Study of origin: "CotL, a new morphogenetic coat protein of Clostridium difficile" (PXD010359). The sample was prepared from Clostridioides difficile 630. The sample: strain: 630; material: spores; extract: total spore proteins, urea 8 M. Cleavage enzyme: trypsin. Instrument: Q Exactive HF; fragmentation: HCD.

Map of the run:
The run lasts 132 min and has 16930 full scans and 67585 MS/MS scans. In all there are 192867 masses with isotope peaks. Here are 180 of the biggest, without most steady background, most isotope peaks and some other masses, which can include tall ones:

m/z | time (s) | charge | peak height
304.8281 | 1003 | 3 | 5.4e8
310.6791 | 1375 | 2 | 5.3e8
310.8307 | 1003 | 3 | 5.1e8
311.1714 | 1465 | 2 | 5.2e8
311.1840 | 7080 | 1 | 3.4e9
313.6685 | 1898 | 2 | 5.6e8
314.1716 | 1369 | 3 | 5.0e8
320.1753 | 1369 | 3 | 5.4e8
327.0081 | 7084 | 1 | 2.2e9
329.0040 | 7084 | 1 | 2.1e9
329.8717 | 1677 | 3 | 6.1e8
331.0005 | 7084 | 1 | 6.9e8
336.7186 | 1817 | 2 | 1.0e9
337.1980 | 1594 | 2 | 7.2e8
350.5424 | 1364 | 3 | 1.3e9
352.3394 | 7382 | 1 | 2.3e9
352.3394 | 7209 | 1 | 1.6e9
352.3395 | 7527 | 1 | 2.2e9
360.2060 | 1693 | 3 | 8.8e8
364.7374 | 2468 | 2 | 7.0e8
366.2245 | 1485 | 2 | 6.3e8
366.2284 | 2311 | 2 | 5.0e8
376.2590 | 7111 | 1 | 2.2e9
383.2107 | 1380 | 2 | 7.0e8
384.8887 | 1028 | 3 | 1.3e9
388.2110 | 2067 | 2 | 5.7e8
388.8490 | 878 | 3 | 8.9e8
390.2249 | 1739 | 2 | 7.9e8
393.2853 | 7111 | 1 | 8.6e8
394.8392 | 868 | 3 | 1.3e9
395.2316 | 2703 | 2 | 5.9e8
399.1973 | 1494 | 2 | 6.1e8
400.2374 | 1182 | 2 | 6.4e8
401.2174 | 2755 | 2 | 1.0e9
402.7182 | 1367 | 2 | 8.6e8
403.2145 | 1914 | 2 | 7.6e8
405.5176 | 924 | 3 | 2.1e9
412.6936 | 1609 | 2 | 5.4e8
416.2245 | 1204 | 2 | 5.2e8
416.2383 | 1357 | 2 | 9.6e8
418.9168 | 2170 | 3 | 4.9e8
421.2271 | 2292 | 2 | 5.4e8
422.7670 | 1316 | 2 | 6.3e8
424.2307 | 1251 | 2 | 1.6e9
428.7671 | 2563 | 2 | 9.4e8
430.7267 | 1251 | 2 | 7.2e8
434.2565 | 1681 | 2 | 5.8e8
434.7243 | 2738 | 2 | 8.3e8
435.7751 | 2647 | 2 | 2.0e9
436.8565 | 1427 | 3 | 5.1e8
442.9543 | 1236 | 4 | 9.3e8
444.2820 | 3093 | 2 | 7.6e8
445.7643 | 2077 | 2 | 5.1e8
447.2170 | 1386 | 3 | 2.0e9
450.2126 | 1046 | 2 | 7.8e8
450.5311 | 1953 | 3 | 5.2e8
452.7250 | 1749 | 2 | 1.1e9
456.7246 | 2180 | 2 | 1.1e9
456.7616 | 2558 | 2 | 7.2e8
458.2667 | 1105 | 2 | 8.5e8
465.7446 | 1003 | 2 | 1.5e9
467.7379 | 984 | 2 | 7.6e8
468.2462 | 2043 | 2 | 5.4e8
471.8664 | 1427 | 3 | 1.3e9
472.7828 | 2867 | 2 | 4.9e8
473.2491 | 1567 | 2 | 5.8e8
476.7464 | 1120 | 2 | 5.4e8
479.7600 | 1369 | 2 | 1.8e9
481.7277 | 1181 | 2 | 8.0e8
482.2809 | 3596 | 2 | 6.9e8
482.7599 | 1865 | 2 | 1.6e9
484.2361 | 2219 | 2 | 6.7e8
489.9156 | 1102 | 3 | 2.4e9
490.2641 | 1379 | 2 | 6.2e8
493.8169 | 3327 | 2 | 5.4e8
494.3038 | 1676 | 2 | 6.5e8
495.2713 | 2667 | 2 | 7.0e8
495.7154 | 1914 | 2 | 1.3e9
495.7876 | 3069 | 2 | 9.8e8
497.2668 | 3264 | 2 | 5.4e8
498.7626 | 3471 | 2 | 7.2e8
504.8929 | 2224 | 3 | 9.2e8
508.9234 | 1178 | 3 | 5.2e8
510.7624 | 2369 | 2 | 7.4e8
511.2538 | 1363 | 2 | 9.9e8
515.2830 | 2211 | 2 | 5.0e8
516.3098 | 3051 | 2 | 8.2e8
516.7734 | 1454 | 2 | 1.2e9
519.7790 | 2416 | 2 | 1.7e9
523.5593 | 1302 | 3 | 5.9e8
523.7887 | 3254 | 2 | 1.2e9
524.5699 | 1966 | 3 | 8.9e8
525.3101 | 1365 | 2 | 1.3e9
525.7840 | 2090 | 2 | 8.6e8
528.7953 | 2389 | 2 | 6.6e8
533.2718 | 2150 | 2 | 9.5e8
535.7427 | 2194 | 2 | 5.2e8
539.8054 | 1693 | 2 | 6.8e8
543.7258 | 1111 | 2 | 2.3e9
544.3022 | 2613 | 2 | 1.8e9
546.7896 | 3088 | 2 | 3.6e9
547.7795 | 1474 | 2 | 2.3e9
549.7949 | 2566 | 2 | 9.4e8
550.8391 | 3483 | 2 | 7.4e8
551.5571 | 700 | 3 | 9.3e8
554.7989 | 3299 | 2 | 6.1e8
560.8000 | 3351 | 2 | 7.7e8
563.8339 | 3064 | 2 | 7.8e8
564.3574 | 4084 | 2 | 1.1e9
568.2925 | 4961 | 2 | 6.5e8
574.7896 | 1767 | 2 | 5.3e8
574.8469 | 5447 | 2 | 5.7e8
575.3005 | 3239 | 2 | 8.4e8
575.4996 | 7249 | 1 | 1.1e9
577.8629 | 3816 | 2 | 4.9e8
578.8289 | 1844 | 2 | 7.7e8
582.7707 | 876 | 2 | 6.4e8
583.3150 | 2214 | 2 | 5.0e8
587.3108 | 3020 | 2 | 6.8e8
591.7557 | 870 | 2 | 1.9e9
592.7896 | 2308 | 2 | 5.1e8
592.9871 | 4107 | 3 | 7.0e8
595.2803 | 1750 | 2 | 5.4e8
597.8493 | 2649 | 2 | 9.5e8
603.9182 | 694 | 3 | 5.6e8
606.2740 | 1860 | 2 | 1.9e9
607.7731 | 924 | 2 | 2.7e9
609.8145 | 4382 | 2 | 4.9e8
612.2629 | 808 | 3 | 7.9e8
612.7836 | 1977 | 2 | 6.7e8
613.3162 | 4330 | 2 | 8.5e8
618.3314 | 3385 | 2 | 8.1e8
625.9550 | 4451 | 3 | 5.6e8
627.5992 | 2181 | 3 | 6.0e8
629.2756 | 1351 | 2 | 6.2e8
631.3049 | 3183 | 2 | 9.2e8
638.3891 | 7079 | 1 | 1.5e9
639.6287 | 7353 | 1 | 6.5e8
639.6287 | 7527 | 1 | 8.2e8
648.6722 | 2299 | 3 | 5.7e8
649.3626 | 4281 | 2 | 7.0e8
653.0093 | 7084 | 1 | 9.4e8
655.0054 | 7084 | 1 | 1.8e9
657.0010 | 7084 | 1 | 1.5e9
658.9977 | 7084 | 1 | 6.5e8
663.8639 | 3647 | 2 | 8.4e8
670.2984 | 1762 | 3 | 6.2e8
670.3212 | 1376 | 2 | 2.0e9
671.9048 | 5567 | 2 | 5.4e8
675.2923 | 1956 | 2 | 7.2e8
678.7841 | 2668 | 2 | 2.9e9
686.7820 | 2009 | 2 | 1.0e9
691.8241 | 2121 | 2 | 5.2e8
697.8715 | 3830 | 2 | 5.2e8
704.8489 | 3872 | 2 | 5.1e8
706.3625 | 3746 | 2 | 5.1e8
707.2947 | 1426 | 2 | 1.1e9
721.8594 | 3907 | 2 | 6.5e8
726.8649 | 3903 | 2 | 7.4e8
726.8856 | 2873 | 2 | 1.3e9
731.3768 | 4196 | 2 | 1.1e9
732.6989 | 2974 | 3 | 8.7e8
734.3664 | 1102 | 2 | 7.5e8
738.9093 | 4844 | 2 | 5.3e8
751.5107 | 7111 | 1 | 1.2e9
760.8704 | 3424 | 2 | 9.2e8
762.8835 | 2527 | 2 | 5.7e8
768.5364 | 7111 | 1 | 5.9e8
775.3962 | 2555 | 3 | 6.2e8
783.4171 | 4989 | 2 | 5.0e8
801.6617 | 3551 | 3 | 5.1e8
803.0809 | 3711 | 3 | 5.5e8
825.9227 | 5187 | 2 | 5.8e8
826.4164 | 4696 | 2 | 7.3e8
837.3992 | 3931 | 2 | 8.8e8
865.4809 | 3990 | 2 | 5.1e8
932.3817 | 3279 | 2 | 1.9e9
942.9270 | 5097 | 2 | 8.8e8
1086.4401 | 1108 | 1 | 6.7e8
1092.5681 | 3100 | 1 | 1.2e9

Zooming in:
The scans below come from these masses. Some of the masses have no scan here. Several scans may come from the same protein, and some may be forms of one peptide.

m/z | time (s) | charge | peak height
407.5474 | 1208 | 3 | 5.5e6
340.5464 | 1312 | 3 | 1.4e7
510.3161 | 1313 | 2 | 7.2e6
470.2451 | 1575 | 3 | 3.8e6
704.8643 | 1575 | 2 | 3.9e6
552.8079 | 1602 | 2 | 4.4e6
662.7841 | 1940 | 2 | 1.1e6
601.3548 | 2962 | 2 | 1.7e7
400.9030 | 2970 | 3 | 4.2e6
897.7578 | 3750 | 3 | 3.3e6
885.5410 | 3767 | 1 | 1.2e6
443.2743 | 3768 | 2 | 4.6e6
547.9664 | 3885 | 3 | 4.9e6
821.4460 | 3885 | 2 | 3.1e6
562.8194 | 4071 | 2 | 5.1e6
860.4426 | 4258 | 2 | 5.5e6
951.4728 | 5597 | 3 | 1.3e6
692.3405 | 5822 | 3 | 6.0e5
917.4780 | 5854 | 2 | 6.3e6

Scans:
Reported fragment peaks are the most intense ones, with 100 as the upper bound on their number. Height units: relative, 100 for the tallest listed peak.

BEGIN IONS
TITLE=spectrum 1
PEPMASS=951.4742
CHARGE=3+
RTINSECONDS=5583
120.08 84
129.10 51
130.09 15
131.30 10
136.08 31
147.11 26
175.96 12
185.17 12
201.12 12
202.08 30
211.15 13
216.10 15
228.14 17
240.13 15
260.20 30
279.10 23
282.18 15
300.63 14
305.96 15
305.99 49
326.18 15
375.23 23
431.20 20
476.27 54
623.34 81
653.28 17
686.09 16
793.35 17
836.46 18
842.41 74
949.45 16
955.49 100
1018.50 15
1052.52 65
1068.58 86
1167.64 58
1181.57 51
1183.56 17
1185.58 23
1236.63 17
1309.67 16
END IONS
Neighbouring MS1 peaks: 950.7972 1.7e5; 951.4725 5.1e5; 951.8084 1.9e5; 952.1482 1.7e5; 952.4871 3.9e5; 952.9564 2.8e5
Peptide call: YDLIEHAILVSNSSQESENVFTDLK selected as M+1
Certainty: fairly confident, 95%
Annotated peaks: imm(F) = 120.08, y1-H2O = 129.10, y1-NH3 = 130.09, imm(Y) = 136.08, y1 = 147.11, SN internal = 202.08, SQ internal = 216.10, y2 = 260.20, b2 = 279.10, y3 = 375.23, y4 = 476.27, y5 = 623.34, y7 = 836.46, b7 = 842.41, b8 = 955.49, y9 = 1052.52, b9 = 1068.58, b10 = 1167.64, y10 = 1181.57

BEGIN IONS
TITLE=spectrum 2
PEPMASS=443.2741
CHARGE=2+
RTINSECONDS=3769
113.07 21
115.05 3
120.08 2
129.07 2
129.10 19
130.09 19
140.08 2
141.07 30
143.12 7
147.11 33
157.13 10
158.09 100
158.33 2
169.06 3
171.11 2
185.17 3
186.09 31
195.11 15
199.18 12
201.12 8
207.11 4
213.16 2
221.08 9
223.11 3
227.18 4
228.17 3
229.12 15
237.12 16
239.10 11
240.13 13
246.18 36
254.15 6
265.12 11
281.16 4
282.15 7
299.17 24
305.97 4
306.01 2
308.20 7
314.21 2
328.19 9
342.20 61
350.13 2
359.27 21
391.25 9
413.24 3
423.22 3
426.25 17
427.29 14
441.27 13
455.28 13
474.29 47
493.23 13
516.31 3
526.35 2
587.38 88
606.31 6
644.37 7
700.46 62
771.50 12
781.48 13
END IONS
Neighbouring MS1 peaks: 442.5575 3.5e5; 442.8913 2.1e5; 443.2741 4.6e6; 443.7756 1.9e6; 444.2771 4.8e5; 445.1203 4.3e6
Peptide call: NALIDIVK
Certainty: confident, 99%
Annotated peaks: y1-H2O = 129.10, y1-NH3 = 130.09, y1 = 147.11, a2 = 158.09, b2-NH3 = 169.06, IV-CO internal = 185.17, b2 = 186.09, LI-CO internal = 199.18, ID-CO internal = 201.12, IV internal = 213.16, LI internal = 227.18, y2-H2O = 228.17, ID internal = 229.12, y2 = 246.18, b3-H2O = 281.16, b3-NH3 = 282.15, b3 = 299.17, DIV internal = 328.19, LID internal = 342.20, y3 = 359.27, ALID internal = 413.24, IDIV internal = 441.27, LIDI internal = 455.28, y4 = 474.29, y5 = 587.38, y6 = 700.46, y7 = 771.50

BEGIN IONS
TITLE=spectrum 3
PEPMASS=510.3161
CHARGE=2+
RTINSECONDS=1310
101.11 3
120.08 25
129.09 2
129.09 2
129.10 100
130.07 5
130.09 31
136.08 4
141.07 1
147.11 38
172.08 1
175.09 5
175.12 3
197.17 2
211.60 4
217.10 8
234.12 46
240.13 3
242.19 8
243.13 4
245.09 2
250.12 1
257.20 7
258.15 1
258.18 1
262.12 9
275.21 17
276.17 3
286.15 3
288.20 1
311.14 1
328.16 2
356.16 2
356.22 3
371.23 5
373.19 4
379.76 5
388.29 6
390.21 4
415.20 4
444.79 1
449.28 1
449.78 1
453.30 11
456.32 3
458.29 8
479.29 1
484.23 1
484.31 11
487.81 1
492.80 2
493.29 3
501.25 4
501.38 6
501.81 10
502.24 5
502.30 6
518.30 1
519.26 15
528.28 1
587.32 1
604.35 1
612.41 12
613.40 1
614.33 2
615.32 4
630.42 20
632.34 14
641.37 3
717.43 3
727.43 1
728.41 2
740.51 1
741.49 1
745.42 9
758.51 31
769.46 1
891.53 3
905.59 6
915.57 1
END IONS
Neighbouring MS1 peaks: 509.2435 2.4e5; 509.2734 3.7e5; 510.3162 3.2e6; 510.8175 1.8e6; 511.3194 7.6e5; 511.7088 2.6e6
Peptide call: NFKEIIKK
Certainty: confident, 99%
Annotated peaks: imm(K) = 101.11, imm(F) = 120.08, y1-H2O = 129.10, y1-NH3 = 130.09, y1 = 147.11, a2 = 234.12, KE-H2O internal = 240.13, IK internal = 242.19, EI internal = 243.13, b2-NH3 = 245.09, y2-H2O = 257.20, KE internal = 258.15, y2-NH3 = 258.18, b2 = 262.12, y2 = 275.21, FK internal = 276.17, EII internal = 356.22, KEI internal = 371.23, b3-NH3 = 373.19, y6^2 = 379.76, y3 = 388.29, b3 = 390.21, y7^2 = 453.30, KEII internal = 484.31, y4 = 501.38, parent-NH3^2 = 501.81, FKEI internal = 518.30, b4 = 519.26, a5 = 604.35, y5-H2O = 612.41, y5-NH3 = 613.40, b5-H2O = 614.33, b5-NH3 = 615.32, y5 = 630.42, b5 = 632.34, a6 = 717.43, y6-H2O = 740.51, y6-NH3 = 741.49, b6 = 745.42, y6 = 758.51, y7 = 905.59

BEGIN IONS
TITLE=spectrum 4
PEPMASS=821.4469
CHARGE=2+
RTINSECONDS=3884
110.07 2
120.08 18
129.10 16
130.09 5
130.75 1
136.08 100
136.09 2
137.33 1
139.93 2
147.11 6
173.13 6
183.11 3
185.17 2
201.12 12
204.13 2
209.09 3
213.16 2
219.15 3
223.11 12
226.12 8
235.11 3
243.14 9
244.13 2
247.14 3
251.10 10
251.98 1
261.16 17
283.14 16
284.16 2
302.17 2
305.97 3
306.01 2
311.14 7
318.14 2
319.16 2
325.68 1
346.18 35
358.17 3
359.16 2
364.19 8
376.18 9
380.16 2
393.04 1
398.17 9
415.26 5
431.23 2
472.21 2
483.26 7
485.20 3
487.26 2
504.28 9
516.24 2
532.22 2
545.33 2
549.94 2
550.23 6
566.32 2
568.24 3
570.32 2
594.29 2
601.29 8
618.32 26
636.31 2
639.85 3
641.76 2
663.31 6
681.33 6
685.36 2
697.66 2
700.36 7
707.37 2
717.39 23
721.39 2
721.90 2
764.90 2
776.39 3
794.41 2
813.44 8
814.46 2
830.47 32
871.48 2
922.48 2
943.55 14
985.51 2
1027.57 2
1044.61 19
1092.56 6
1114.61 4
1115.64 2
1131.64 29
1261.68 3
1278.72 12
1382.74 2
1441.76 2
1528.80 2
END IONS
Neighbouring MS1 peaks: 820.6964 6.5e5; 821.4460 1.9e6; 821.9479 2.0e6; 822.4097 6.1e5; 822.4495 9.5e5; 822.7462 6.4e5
Peptide call: ISYFSTILVNKDNK
Certainty: confident, 99%
Annotated peaks: imm(F) = 120.08, y1-H2O = 129.10, y1-NH3 = 130.09, imm(Y) = 136.08, y1 = 147.11, a2 = 173.13, b2-H2O = 183.11, LV-CO internal = 185.17, b2 = 201.12, LV internal = 213.16, SY-CO internal = 223.11, FS internal = 235.11, y2-H2O = 243.14, y2-NH3 = 244.13, SY internal = 251.10, y2 = 261.16, YF-CO internal = 283.14, STI-H2O internal = 284.16, STI internal = 302.17, YF internal = 311.14, b3-H2O = 346.18, y3-H2O = 358.17, y3-NH3 = 359.16, b3 = 364.19, y3 = 376.18, SYF-H2O internal = 380.16, SYF internal = 398.17, NKDN internal = 472.21, SYFS internal = 485.20, y4-NH3 = 487.26, y4 = 504.28, y10^2 = 566.32, y5-NH3 = 601.29, y5 = 618.32, y11^2 = 639.85, b6-H2O = 681.33, y6-NH3 = 700.36, y6 = 717.39, y12^2 = 721.39, y13^2 = 764.90, b7-H2O = 794.41, y7-NH3 = 813.44, y7 = 830.47, y8 = 943.55, y9-NH3 = 1027.57, y9 = 1044.61, y10-NH3 = 1114.61, y10 = 1131.64, y11-NH3 = 1261.68, y11 = 1278.72, y12 = 1441.76, y13 = 1528.80

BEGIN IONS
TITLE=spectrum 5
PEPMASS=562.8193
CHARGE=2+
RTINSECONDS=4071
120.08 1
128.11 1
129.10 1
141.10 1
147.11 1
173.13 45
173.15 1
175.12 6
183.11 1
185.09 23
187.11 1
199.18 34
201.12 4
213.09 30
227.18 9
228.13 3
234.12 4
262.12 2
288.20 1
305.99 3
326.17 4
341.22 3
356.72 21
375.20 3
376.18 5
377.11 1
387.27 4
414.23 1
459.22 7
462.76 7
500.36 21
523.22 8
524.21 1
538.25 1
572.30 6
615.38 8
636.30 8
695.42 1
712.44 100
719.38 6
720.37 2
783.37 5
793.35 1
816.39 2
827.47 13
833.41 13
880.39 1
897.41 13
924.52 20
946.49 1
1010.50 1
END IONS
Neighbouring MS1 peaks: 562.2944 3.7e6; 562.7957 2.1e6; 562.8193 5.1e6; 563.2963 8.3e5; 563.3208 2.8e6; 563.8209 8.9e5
Peptide call: SIPDPDLVIR
Certainty: confident, 99%
Annotated peaks: a2 = 173.13, y1 = 175.12, b2-H2O = 183.11, PD-CO internal = 185.09, b2 = 201.12, PD internal = 213.09, y2 = 288.20, IPD internal = 326.17, y6^2 = 356.72, y3 = 387.27, y7^2 = 414.23, y8^2 = 462.76, y4 = 500.36, PDPDL internal = 538.25, y5 = 615.38, y6 = 712.44, y7 = 827.47, y8 = 924.52
Probably co-isolated: LLNFLM[Oxidation]NDK (2+, m/z 562.29): y1 = 147.11, b2 = 227.18, b3 = 341.22, y3 = 376.18, y4 = 523.22, y5 = 636.30, y6 = 783.37, y7 = 897.41, y8 = 1010.50

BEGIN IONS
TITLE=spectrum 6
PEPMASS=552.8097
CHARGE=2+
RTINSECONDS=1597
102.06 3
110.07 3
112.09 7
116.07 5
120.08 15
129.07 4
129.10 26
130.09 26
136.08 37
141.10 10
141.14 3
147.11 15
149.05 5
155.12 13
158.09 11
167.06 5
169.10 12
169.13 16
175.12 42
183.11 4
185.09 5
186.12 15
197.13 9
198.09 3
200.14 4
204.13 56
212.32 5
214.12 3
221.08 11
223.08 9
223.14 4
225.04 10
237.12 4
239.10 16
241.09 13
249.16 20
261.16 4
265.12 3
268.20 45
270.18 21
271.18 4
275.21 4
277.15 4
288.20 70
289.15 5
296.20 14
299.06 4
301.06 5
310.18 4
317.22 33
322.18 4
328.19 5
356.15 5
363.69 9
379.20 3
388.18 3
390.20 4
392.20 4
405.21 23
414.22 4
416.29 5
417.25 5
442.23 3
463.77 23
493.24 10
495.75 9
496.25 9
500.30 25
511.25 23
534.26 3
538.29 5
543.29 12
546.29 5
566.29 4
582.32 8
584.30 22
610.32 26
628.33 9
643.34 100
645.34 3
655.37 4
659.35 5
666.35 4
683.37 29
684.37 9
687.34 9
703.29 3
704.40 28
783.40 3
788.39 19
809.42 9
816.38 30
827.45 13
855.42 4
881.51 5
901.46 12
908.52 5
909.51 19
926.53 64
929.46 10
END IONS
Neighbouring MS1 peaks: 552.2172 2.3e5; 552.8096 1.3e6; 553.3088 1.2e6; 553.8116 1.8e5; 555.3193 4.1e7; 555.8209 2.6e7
Peptide call: none found

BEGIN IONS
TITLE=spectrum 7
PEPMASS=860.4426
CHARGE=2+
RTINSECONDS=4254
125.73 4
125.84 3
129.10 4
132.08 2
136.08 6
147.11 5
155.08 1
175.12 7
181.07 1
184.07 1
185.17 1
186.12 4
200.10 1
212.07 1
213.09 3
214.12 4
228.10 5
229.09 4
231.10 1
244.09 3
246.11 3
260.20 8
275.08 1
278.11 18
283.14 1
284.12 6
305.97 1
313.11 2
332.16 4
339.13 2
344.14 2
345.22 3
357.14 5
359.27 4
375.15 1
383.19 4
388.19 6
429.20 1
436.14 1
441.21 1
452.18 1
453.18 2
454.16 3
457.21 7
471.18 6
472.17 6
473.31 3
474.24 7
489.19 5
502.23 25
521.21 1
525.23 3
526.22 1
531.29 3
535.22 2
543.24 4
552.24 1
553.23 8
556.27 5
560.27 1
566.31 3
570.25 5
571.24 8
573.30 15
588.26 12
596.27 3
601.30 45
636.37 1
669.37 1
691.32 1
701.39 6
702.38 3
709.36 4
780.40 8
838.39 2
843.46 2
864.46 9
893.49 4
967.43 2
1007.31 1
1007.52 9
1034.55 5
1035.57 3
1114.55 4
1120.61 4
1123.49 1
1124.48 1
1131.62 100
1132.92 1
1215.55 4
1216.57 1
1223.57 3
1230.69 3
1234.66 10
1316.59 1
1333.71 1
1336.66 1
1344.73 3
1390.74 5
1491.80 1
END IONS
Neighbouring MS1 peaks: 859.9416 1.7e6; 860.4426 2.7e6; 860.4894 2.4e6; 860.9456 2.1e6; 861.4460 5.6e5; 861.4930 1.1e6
Peptide call: NNTGVNLNLALNYGSR
Certainty: fairly confident, 90%
Annotated peaks: imm(Y) = 136.08, y1 = 175.12, b2-NH3 = 212.07, b2 = 229.09, b3-NH3 = 313.11, y6 = 709.36, y7 = 780.40, y8 = 893.49, y9 = 1007.52, y10 = 1120.61, y11 = 1234.66, y12 = 1333.71, y13 = 1390.74, y14 = 1491.80
Probably co-isolated: SGTENVPGIYGLGEAVR (2+, m/z 859.94): b3 = 246.11, y3 = 345.22, b4 = 375.15, b5 = 489.19, y5 = 531.29, b6 = 588.26, y7 = 701.39, y8 = 864.46, y11 = 1131.62, y12 = 1230.69, y13 = 1344.73

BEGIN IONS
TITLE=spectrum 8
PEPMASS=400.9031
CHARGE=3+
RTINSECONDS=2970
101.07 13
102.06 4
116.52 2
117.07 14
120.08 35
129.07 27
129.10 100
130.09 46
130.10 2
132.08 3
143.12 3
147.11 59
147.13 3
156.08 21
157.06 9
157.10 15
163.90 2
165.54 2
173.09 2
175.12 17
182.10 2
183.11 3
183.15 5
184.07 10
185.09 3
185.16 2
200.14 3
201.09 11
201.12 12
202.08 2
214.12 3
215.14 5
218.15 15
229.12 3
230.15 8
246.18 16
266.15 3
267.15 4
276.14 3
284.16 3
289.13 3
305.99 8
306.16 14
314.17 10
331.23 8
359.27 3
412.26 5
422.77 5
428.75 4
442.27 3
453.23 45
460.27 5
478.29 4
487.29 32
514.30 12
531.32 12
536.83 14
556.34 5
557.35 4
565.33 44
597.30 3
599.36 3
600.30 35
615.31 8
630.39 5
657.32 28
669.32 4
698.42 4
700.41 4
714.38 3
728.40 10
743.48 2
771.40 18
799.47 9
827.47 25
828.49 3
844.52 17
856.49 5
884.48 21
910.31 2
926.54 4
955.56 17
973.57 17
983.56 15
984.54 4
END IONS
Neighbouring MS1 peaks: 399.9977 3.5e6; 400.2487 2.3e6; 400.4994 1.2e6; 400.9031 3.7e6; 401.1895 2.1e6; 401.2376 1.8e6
Peptide call: AGVETIRDIVK
Certainty: confident, 99%
Annotated peaks: a2 = 101.07, imm(E) = 102.06, b2 = 129.07, y1-H2O = 129.10, y1-NH3 = 130.09, y1 = 147.11, a3 = 200.14, y2 = 246.18, y3 = 359.27, y7^2 = 422.77, y8-H2O^2 = 478.29, y8^2 = 487.29, y9^2 = 536.83, y10^2 = 565.33, y5 = 630.39, y6 = 743.48, y7 = 844.52, y8-H2O = 955.56, y8 = 973.57

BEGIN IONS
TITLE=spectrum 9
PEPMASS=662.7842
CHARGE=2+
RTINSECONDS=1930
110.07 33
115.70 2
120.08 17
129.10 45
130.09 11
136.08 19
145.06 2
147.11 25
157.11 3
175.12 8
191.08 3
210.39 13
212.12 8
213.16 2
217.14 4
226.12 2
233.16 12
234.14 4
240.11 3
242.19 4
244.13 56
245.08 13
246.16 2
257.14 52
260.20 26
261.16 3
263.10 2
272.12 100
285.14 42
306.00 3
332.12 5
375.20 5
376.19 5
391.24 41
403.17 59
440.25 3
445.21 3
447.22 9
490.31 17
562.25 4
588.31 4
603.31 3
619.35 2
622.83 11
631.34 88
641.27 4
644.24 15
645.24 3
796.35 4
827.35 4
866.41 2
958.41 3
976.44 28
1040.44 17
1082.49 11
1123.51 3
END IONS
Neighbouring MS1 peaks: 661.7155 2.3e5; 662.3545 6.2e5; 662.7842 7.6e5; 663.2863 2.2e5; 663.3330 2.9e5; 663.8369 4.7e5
Peptide call: HFPM[Oxidation]SFDGNEK
Certainty: confident, 98%
Annotated peaks: imm(H) = 110.07, imm(F) = 120.08, y1-H2O = 129.10, y1-NH3 = 130.09, y1 = 147.11, a2 = 257.14, b2 = 285.14, y4 = 447.22, y5 = 562.25, y7 = 796.35, y9-CH4SO = 976.44, y9 = 1040.44, y10-CH4SO = 1123.51

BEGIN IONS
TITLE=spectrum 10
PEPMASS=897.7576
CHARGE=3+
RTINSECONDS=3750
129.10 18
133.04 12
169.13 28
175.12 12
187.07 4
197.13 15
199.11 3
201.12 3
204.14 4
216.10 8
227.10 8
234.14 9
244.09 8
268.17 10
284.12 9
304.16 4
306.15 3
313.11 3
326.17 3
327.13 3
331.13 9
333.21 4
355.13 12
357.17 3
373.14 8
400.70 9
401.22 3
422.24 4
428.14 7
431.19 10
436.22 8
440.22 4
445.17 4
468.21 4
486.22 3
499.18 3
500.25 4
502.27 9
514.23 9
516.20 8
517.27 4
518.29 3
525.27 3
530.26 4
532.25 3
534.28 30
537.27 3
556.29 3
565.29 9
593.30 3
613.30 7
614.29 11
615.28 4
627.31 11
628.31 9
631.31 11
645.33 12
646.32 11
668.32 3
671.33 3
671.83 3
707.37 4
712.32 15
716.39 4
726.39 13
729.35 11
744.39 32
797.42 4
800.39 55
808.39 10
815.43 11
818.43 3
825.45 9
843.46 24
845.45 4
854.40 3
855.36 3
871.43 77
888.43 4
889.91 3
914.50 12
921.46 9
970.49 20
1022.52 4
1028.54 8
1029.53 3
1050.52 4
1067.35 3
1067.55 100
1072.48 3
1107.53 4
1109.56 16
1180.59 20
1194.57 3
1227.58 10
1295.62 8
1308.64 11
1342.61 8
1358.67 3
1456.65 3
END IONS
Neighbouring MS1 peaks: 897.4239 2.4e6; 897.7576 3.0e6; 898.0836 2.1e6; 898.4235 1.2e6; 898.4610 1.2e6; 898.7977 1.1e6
Peptide call: no reliable match

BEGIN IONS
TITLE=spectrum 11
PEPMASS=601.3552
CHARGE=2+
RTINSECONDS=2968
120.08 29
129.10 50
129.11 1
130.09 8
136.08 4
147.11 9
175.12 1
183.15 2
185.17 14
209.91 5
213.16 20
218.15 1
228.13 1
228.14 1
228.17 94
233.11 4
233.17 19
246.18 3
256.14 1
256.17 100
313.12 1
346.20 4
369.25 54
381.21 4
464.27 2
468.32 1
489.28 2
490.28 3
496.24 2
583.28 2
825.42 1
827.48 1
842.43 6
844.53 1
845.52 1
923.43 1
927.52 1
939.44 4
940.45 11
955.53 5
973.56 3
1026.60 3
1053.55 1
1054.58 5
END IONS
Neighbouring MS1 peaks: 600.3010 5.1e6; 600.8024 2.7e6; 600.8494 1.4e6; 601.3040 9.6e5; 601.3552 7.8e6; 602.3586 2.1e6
Peptide call: AGVETIRDIVK selected as M+1
Certainty: leaning, 65%
Annotated peaks: y1-H2O = 129.10, imm(R) = 129.11, y1-NH3 = 130.09, y1 = 147.11, b3 = 228.13, y2-H2O = 228.17, y2 = 246.18, b8-NH3 = 825.42, b8 = 842.43, y7 = 844.53, a9 = 927.52, b9 = 955.53, y8 = 973.56, b10 = 1054.58

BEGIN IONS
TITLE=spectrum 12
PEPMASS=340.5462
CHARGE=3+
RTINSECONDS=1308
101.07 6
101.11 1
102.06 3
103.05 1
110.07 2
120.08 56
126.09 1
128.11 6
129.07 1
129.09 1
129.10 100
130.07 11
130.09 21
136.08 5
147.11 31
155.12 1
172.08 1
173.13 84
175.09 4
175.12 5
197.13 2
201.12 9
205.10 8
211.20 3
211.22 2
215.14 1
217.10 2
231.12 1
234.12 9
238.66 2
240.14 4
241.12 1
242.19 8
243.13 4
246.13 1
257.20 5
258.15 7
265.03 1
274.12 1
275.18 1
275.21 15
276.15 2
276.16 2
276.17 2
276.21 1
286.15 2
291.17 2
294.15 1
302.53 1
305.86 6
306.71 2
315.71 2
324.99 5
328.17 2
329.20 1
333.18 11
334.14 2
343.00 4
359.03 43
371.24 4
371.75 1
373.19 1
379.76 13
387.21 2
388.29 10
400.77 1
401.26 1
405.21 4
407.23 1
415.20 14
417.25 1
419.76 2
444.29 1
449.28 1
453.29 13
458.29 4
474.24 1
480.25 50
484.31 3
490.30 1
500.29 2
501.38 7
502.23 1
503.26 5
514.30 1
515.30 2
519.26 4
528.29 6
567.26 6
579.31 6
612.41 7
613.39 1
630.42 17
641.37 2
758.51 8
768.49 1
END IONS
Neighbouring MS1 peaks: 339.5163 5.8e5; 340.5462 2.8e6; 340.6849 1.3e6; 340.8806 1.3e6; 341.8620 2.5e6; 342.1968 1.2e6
The same neutral mass as scan 3, in a different charge state and at about the same time. Shared peaks include that scan's y1, y2, y3, y4, y5, y6, y6^2 and y7^2.
Peptide call: NFKEIIKK
Certainty: confident, 99%
Annotated peaks: imm(K) = 101.11, imm(E) = 102.06, imm(F) = 120.08, y1-H2O = 129.10, y1-NH3 = 130.09, y1 = 147.11, a2 = 234.12, y2-H2O = 257.20, y2 = 275.21, y7^3 = 302.53, y5-H2O^2 = 306.71, y5^2 = 315.71, y6-NH3^2 = 371.24, b3-NH3 = 373.19, y6^2 = 379.76, FKE-H2O internal = 387.21, y3 = 388.29, FKE internal = 405.21, y7-H2O^2 = 444.29, y7^2 = 453.29, KEII internal = 484.31, y4 = 501.38, b4-NH3 = 502.23, b4 = 519.26, y5-H2O = 612.41, y5-NH3 = 613.39, y5 = 630.42, y6 = 758.51

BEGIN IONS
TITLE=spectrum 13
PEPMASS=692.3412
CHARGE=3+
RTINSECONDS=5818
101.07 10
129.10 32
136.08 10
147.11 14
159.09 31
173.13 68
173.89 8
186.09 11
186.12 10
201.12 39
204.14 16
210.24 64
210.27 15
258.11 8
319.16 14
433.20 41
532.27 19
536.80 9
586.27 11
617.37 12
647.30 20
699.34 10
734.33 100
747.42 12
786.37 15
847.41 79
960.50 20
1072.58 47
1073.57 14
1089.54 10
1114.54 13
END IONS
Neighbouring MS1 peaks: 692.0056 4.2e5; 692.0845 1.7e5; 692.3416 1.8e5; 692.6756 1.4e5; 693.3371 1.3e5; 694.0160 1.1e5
Peptide call: SLAWDNVAQEIISDVNDGK selected as M+1
Certainty: confident, 99%
Annotated peaks: imm(Q) = 101.07, y1-H2O = 129.10, y1 = 147.11, imm(W) = 159.09, a2 = 173.13, y2-H2O = 186.12, b2 = 201.12, y2 = 204.14, QE internal = 258.11, y3 = 319.16, y4 = 433.20, y5 = 532.27, y6 = 647.30, y7 = 734.33, b7 = 786.37, y8 = 847.41, y9 = 960.50, y10 = 1089.54, b10 = 1114.54

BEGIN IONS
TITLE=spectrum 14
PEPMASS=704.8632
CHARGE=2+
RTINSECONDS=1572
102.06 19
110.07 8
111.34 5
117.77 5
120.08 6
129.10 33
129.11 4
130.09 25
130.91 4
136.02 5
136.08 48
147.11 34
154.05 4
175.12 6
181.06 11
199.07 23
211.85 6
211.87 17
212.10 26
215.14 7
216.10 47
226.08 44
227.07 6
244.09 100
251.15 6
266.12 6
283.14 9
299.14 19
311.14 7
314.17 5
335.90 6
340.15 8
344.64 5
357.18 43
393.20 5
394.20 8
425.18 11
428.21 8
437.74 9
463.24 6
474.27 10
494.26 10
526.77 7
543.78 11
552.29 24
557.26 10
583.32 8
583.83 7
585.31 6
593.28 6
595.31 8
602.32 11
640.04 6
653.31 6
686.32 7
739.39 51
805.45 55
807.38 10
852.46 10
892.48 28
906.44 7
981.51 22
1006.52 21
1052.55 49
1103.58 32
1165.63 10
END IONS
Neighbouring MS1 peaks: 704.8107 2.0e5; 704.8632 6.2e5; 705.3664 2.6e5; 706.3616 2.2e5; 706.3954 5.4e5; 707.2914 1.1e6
Peptide call: NEIAELHQNNVK
Certainty: confident, 99%
Annotated peaks: imm(E) = 102.06, imm(H) = 110.07, y1-H2O = 129.10, y1-NH3 = 130.09, y1 = 147.11, a2 = 216.10, b2-H2O = 226.08, b2-NH3 = 227.07, b2 = 244.09, EIA internal = 314.17, b3-NH3 = 340.15, b3 = 357.18, b4 = 428.21, y4 = 474.27, y9^2 = 526.77, b5 = 557.26, y10^2 = 583.32, y5-NH3 = 585.31, y5 = 602.32, b6-NH3 = 653.31, y6 = 739.39, y7 = 852.46, y8 = 981.51, y9 = 1052.55, y10 = 1165.63

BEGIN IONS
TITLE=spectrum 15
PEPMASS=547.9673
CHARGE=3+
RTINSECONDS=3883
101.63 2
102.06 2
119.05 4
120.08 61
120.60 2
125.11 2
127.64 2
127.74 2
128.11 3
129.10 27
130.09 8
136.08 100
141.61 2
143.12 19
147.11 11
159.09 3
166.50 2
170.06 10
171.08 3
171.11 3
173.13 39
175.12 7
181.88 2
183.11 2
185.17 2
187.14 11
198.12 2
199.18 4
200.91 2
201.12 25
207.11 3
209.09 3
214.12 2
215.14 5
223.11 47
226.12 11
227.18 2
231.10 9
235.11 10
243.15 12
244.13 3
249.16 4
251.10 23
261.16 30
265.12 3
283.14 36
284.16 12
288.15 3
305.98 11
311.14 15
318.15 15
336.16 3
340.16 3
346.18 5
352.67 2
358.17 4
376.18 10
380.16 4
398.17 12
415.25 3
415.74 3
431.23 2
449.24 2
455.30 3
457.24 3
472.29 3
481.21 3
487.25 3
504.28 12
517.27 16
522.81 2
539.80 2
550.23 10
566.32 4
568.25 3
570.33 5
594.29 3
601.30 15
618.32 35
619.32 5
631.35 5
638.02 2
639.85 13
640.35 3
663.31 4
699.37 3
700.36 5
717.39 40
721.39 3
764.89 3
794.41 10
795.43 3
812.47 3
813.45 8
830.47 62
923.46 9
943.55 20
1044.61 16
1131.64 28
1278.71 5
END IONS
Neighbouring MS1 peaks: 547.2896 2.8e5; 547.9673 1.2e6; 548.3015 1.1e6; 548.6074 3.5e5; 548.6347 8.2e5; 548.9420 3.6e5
Same neutral mass as scan 4, at another charge and at about the same time. Recurring here: that scan's y7, y8, y9, y10, y10^2, y11, y11^2 and y12^2.
Peptide call: ISYFSTILVNKDNK
Certainty: confident, 99%
Annotated peaks: imm(F) = 120.08, y1-H2O = 129.10, y1-NH3 = 130.09, imm(Y) = 136.08, y1 = 147.11, a2 = 173.13, b2-H2O = 183.11, TI-CO internal = 187.14, IL-CO internal = 199.18, b2 = 201.12, FS-CO internal = 207.11, VN internal = 214.12, TI internal = 215.14, SY-CO internal = 223.11, IL internal = 227.18, FS internal = 235.11, y2-H2O = 243.15, y2-NH3 = 244.13, SY internal = 251.10, y2 = 261.16, YF-CO internal = 283.14, YF internal = 311.14, FST-H2O internal = 318.15, FST internal = 336.16, b3-H2O = 346.18, y3-H2O = 358.17, y3 = 376.18, SYF-H2O internal = 380.16, SYF internal = 398.17, STIL internal = 415.25, y7^2 = 415.74, FSTI internal = 449.24, VNKD internal = 457.24, y8^2 = 472.29, y4-NH3 = 487.25, y4 = 504.28, y9^2 = 522.81, y10^2 = 566.32, y5-NH3 = 601.30, y5 = 618.32, y11-NH3^2 = 631.35, y11^2 = 639.85, y6-NH3 = 700.36, y6 = 717.39, y12^2 = 721.39, b7-H2O = 794.41, y7-H2O = 812.47, y7-NH3 = 813.45, y7 = 830.47, y8 = 943.55, y9 = 1044.61, y10 = 1131.64, y11 = 1278.71

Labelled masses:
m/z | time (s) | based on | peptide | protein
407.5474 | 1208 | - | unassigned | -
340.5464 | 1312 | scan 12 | NFKEIIKK | cbiK
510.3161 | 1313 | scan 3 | NFKEIIKK | cbiK
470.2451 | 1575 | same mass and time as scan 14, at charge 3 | NEIAELHQNNVK | uppS
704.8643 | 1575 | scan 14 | NEIAELHQNNVK | uppS
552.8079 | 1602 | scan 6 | unassigned | -
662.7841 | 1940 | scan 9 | HFPM[Oxidation]SFDGNEK | cbiK
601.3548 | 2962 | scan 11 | AGVETIRDIVK selected as M+1 (uncertain) | uppS, if the peptide is right
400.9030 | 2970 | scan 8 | AGVETIRDIVK | uppS
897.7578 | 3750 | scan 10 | unassigned | -
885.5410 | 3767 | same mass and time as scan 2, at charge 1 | NALIDIVK | uppS
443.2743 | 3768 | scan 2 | NALIDIVK | uppS
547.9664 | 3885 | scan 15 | ISYFSTILVNKDNK | cbiK
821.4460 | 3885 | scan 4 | ISYFSTILVNKDNK | cbiK
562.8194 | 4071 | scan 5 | SIPDPDLVIR | uppS
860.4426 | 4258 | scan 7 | NNTGVNLNLALNYGSR | uppS
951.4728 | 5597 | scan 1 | YDLIEHAILVSNSSQESENVFTDLK selected as M+1 | cbiK
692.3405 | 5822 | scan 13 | SLAWDNVAQEIISDVNDGK selected as M+1 | cbiK
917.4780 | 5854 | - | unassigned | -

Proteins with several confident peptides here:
- Scans 1, 3, 4, 9, 12, 13 and 15: 5 peptides of Sirohydrochlorin cobaltochelatase (cbiK, Q180S2). These scans cover residues 319-348, 434-441, 445-469 and 477-490 of its 492 residues.
- Scans 2, 5, 7, 8 and 14: 5 peptides of Isoprenyl transferase (uppS, Q185S4). These scans cover residues 42-52, 92-103, 130-145, 150-157 and 182-191 of its 244 residues. Scan 11 may belong here too.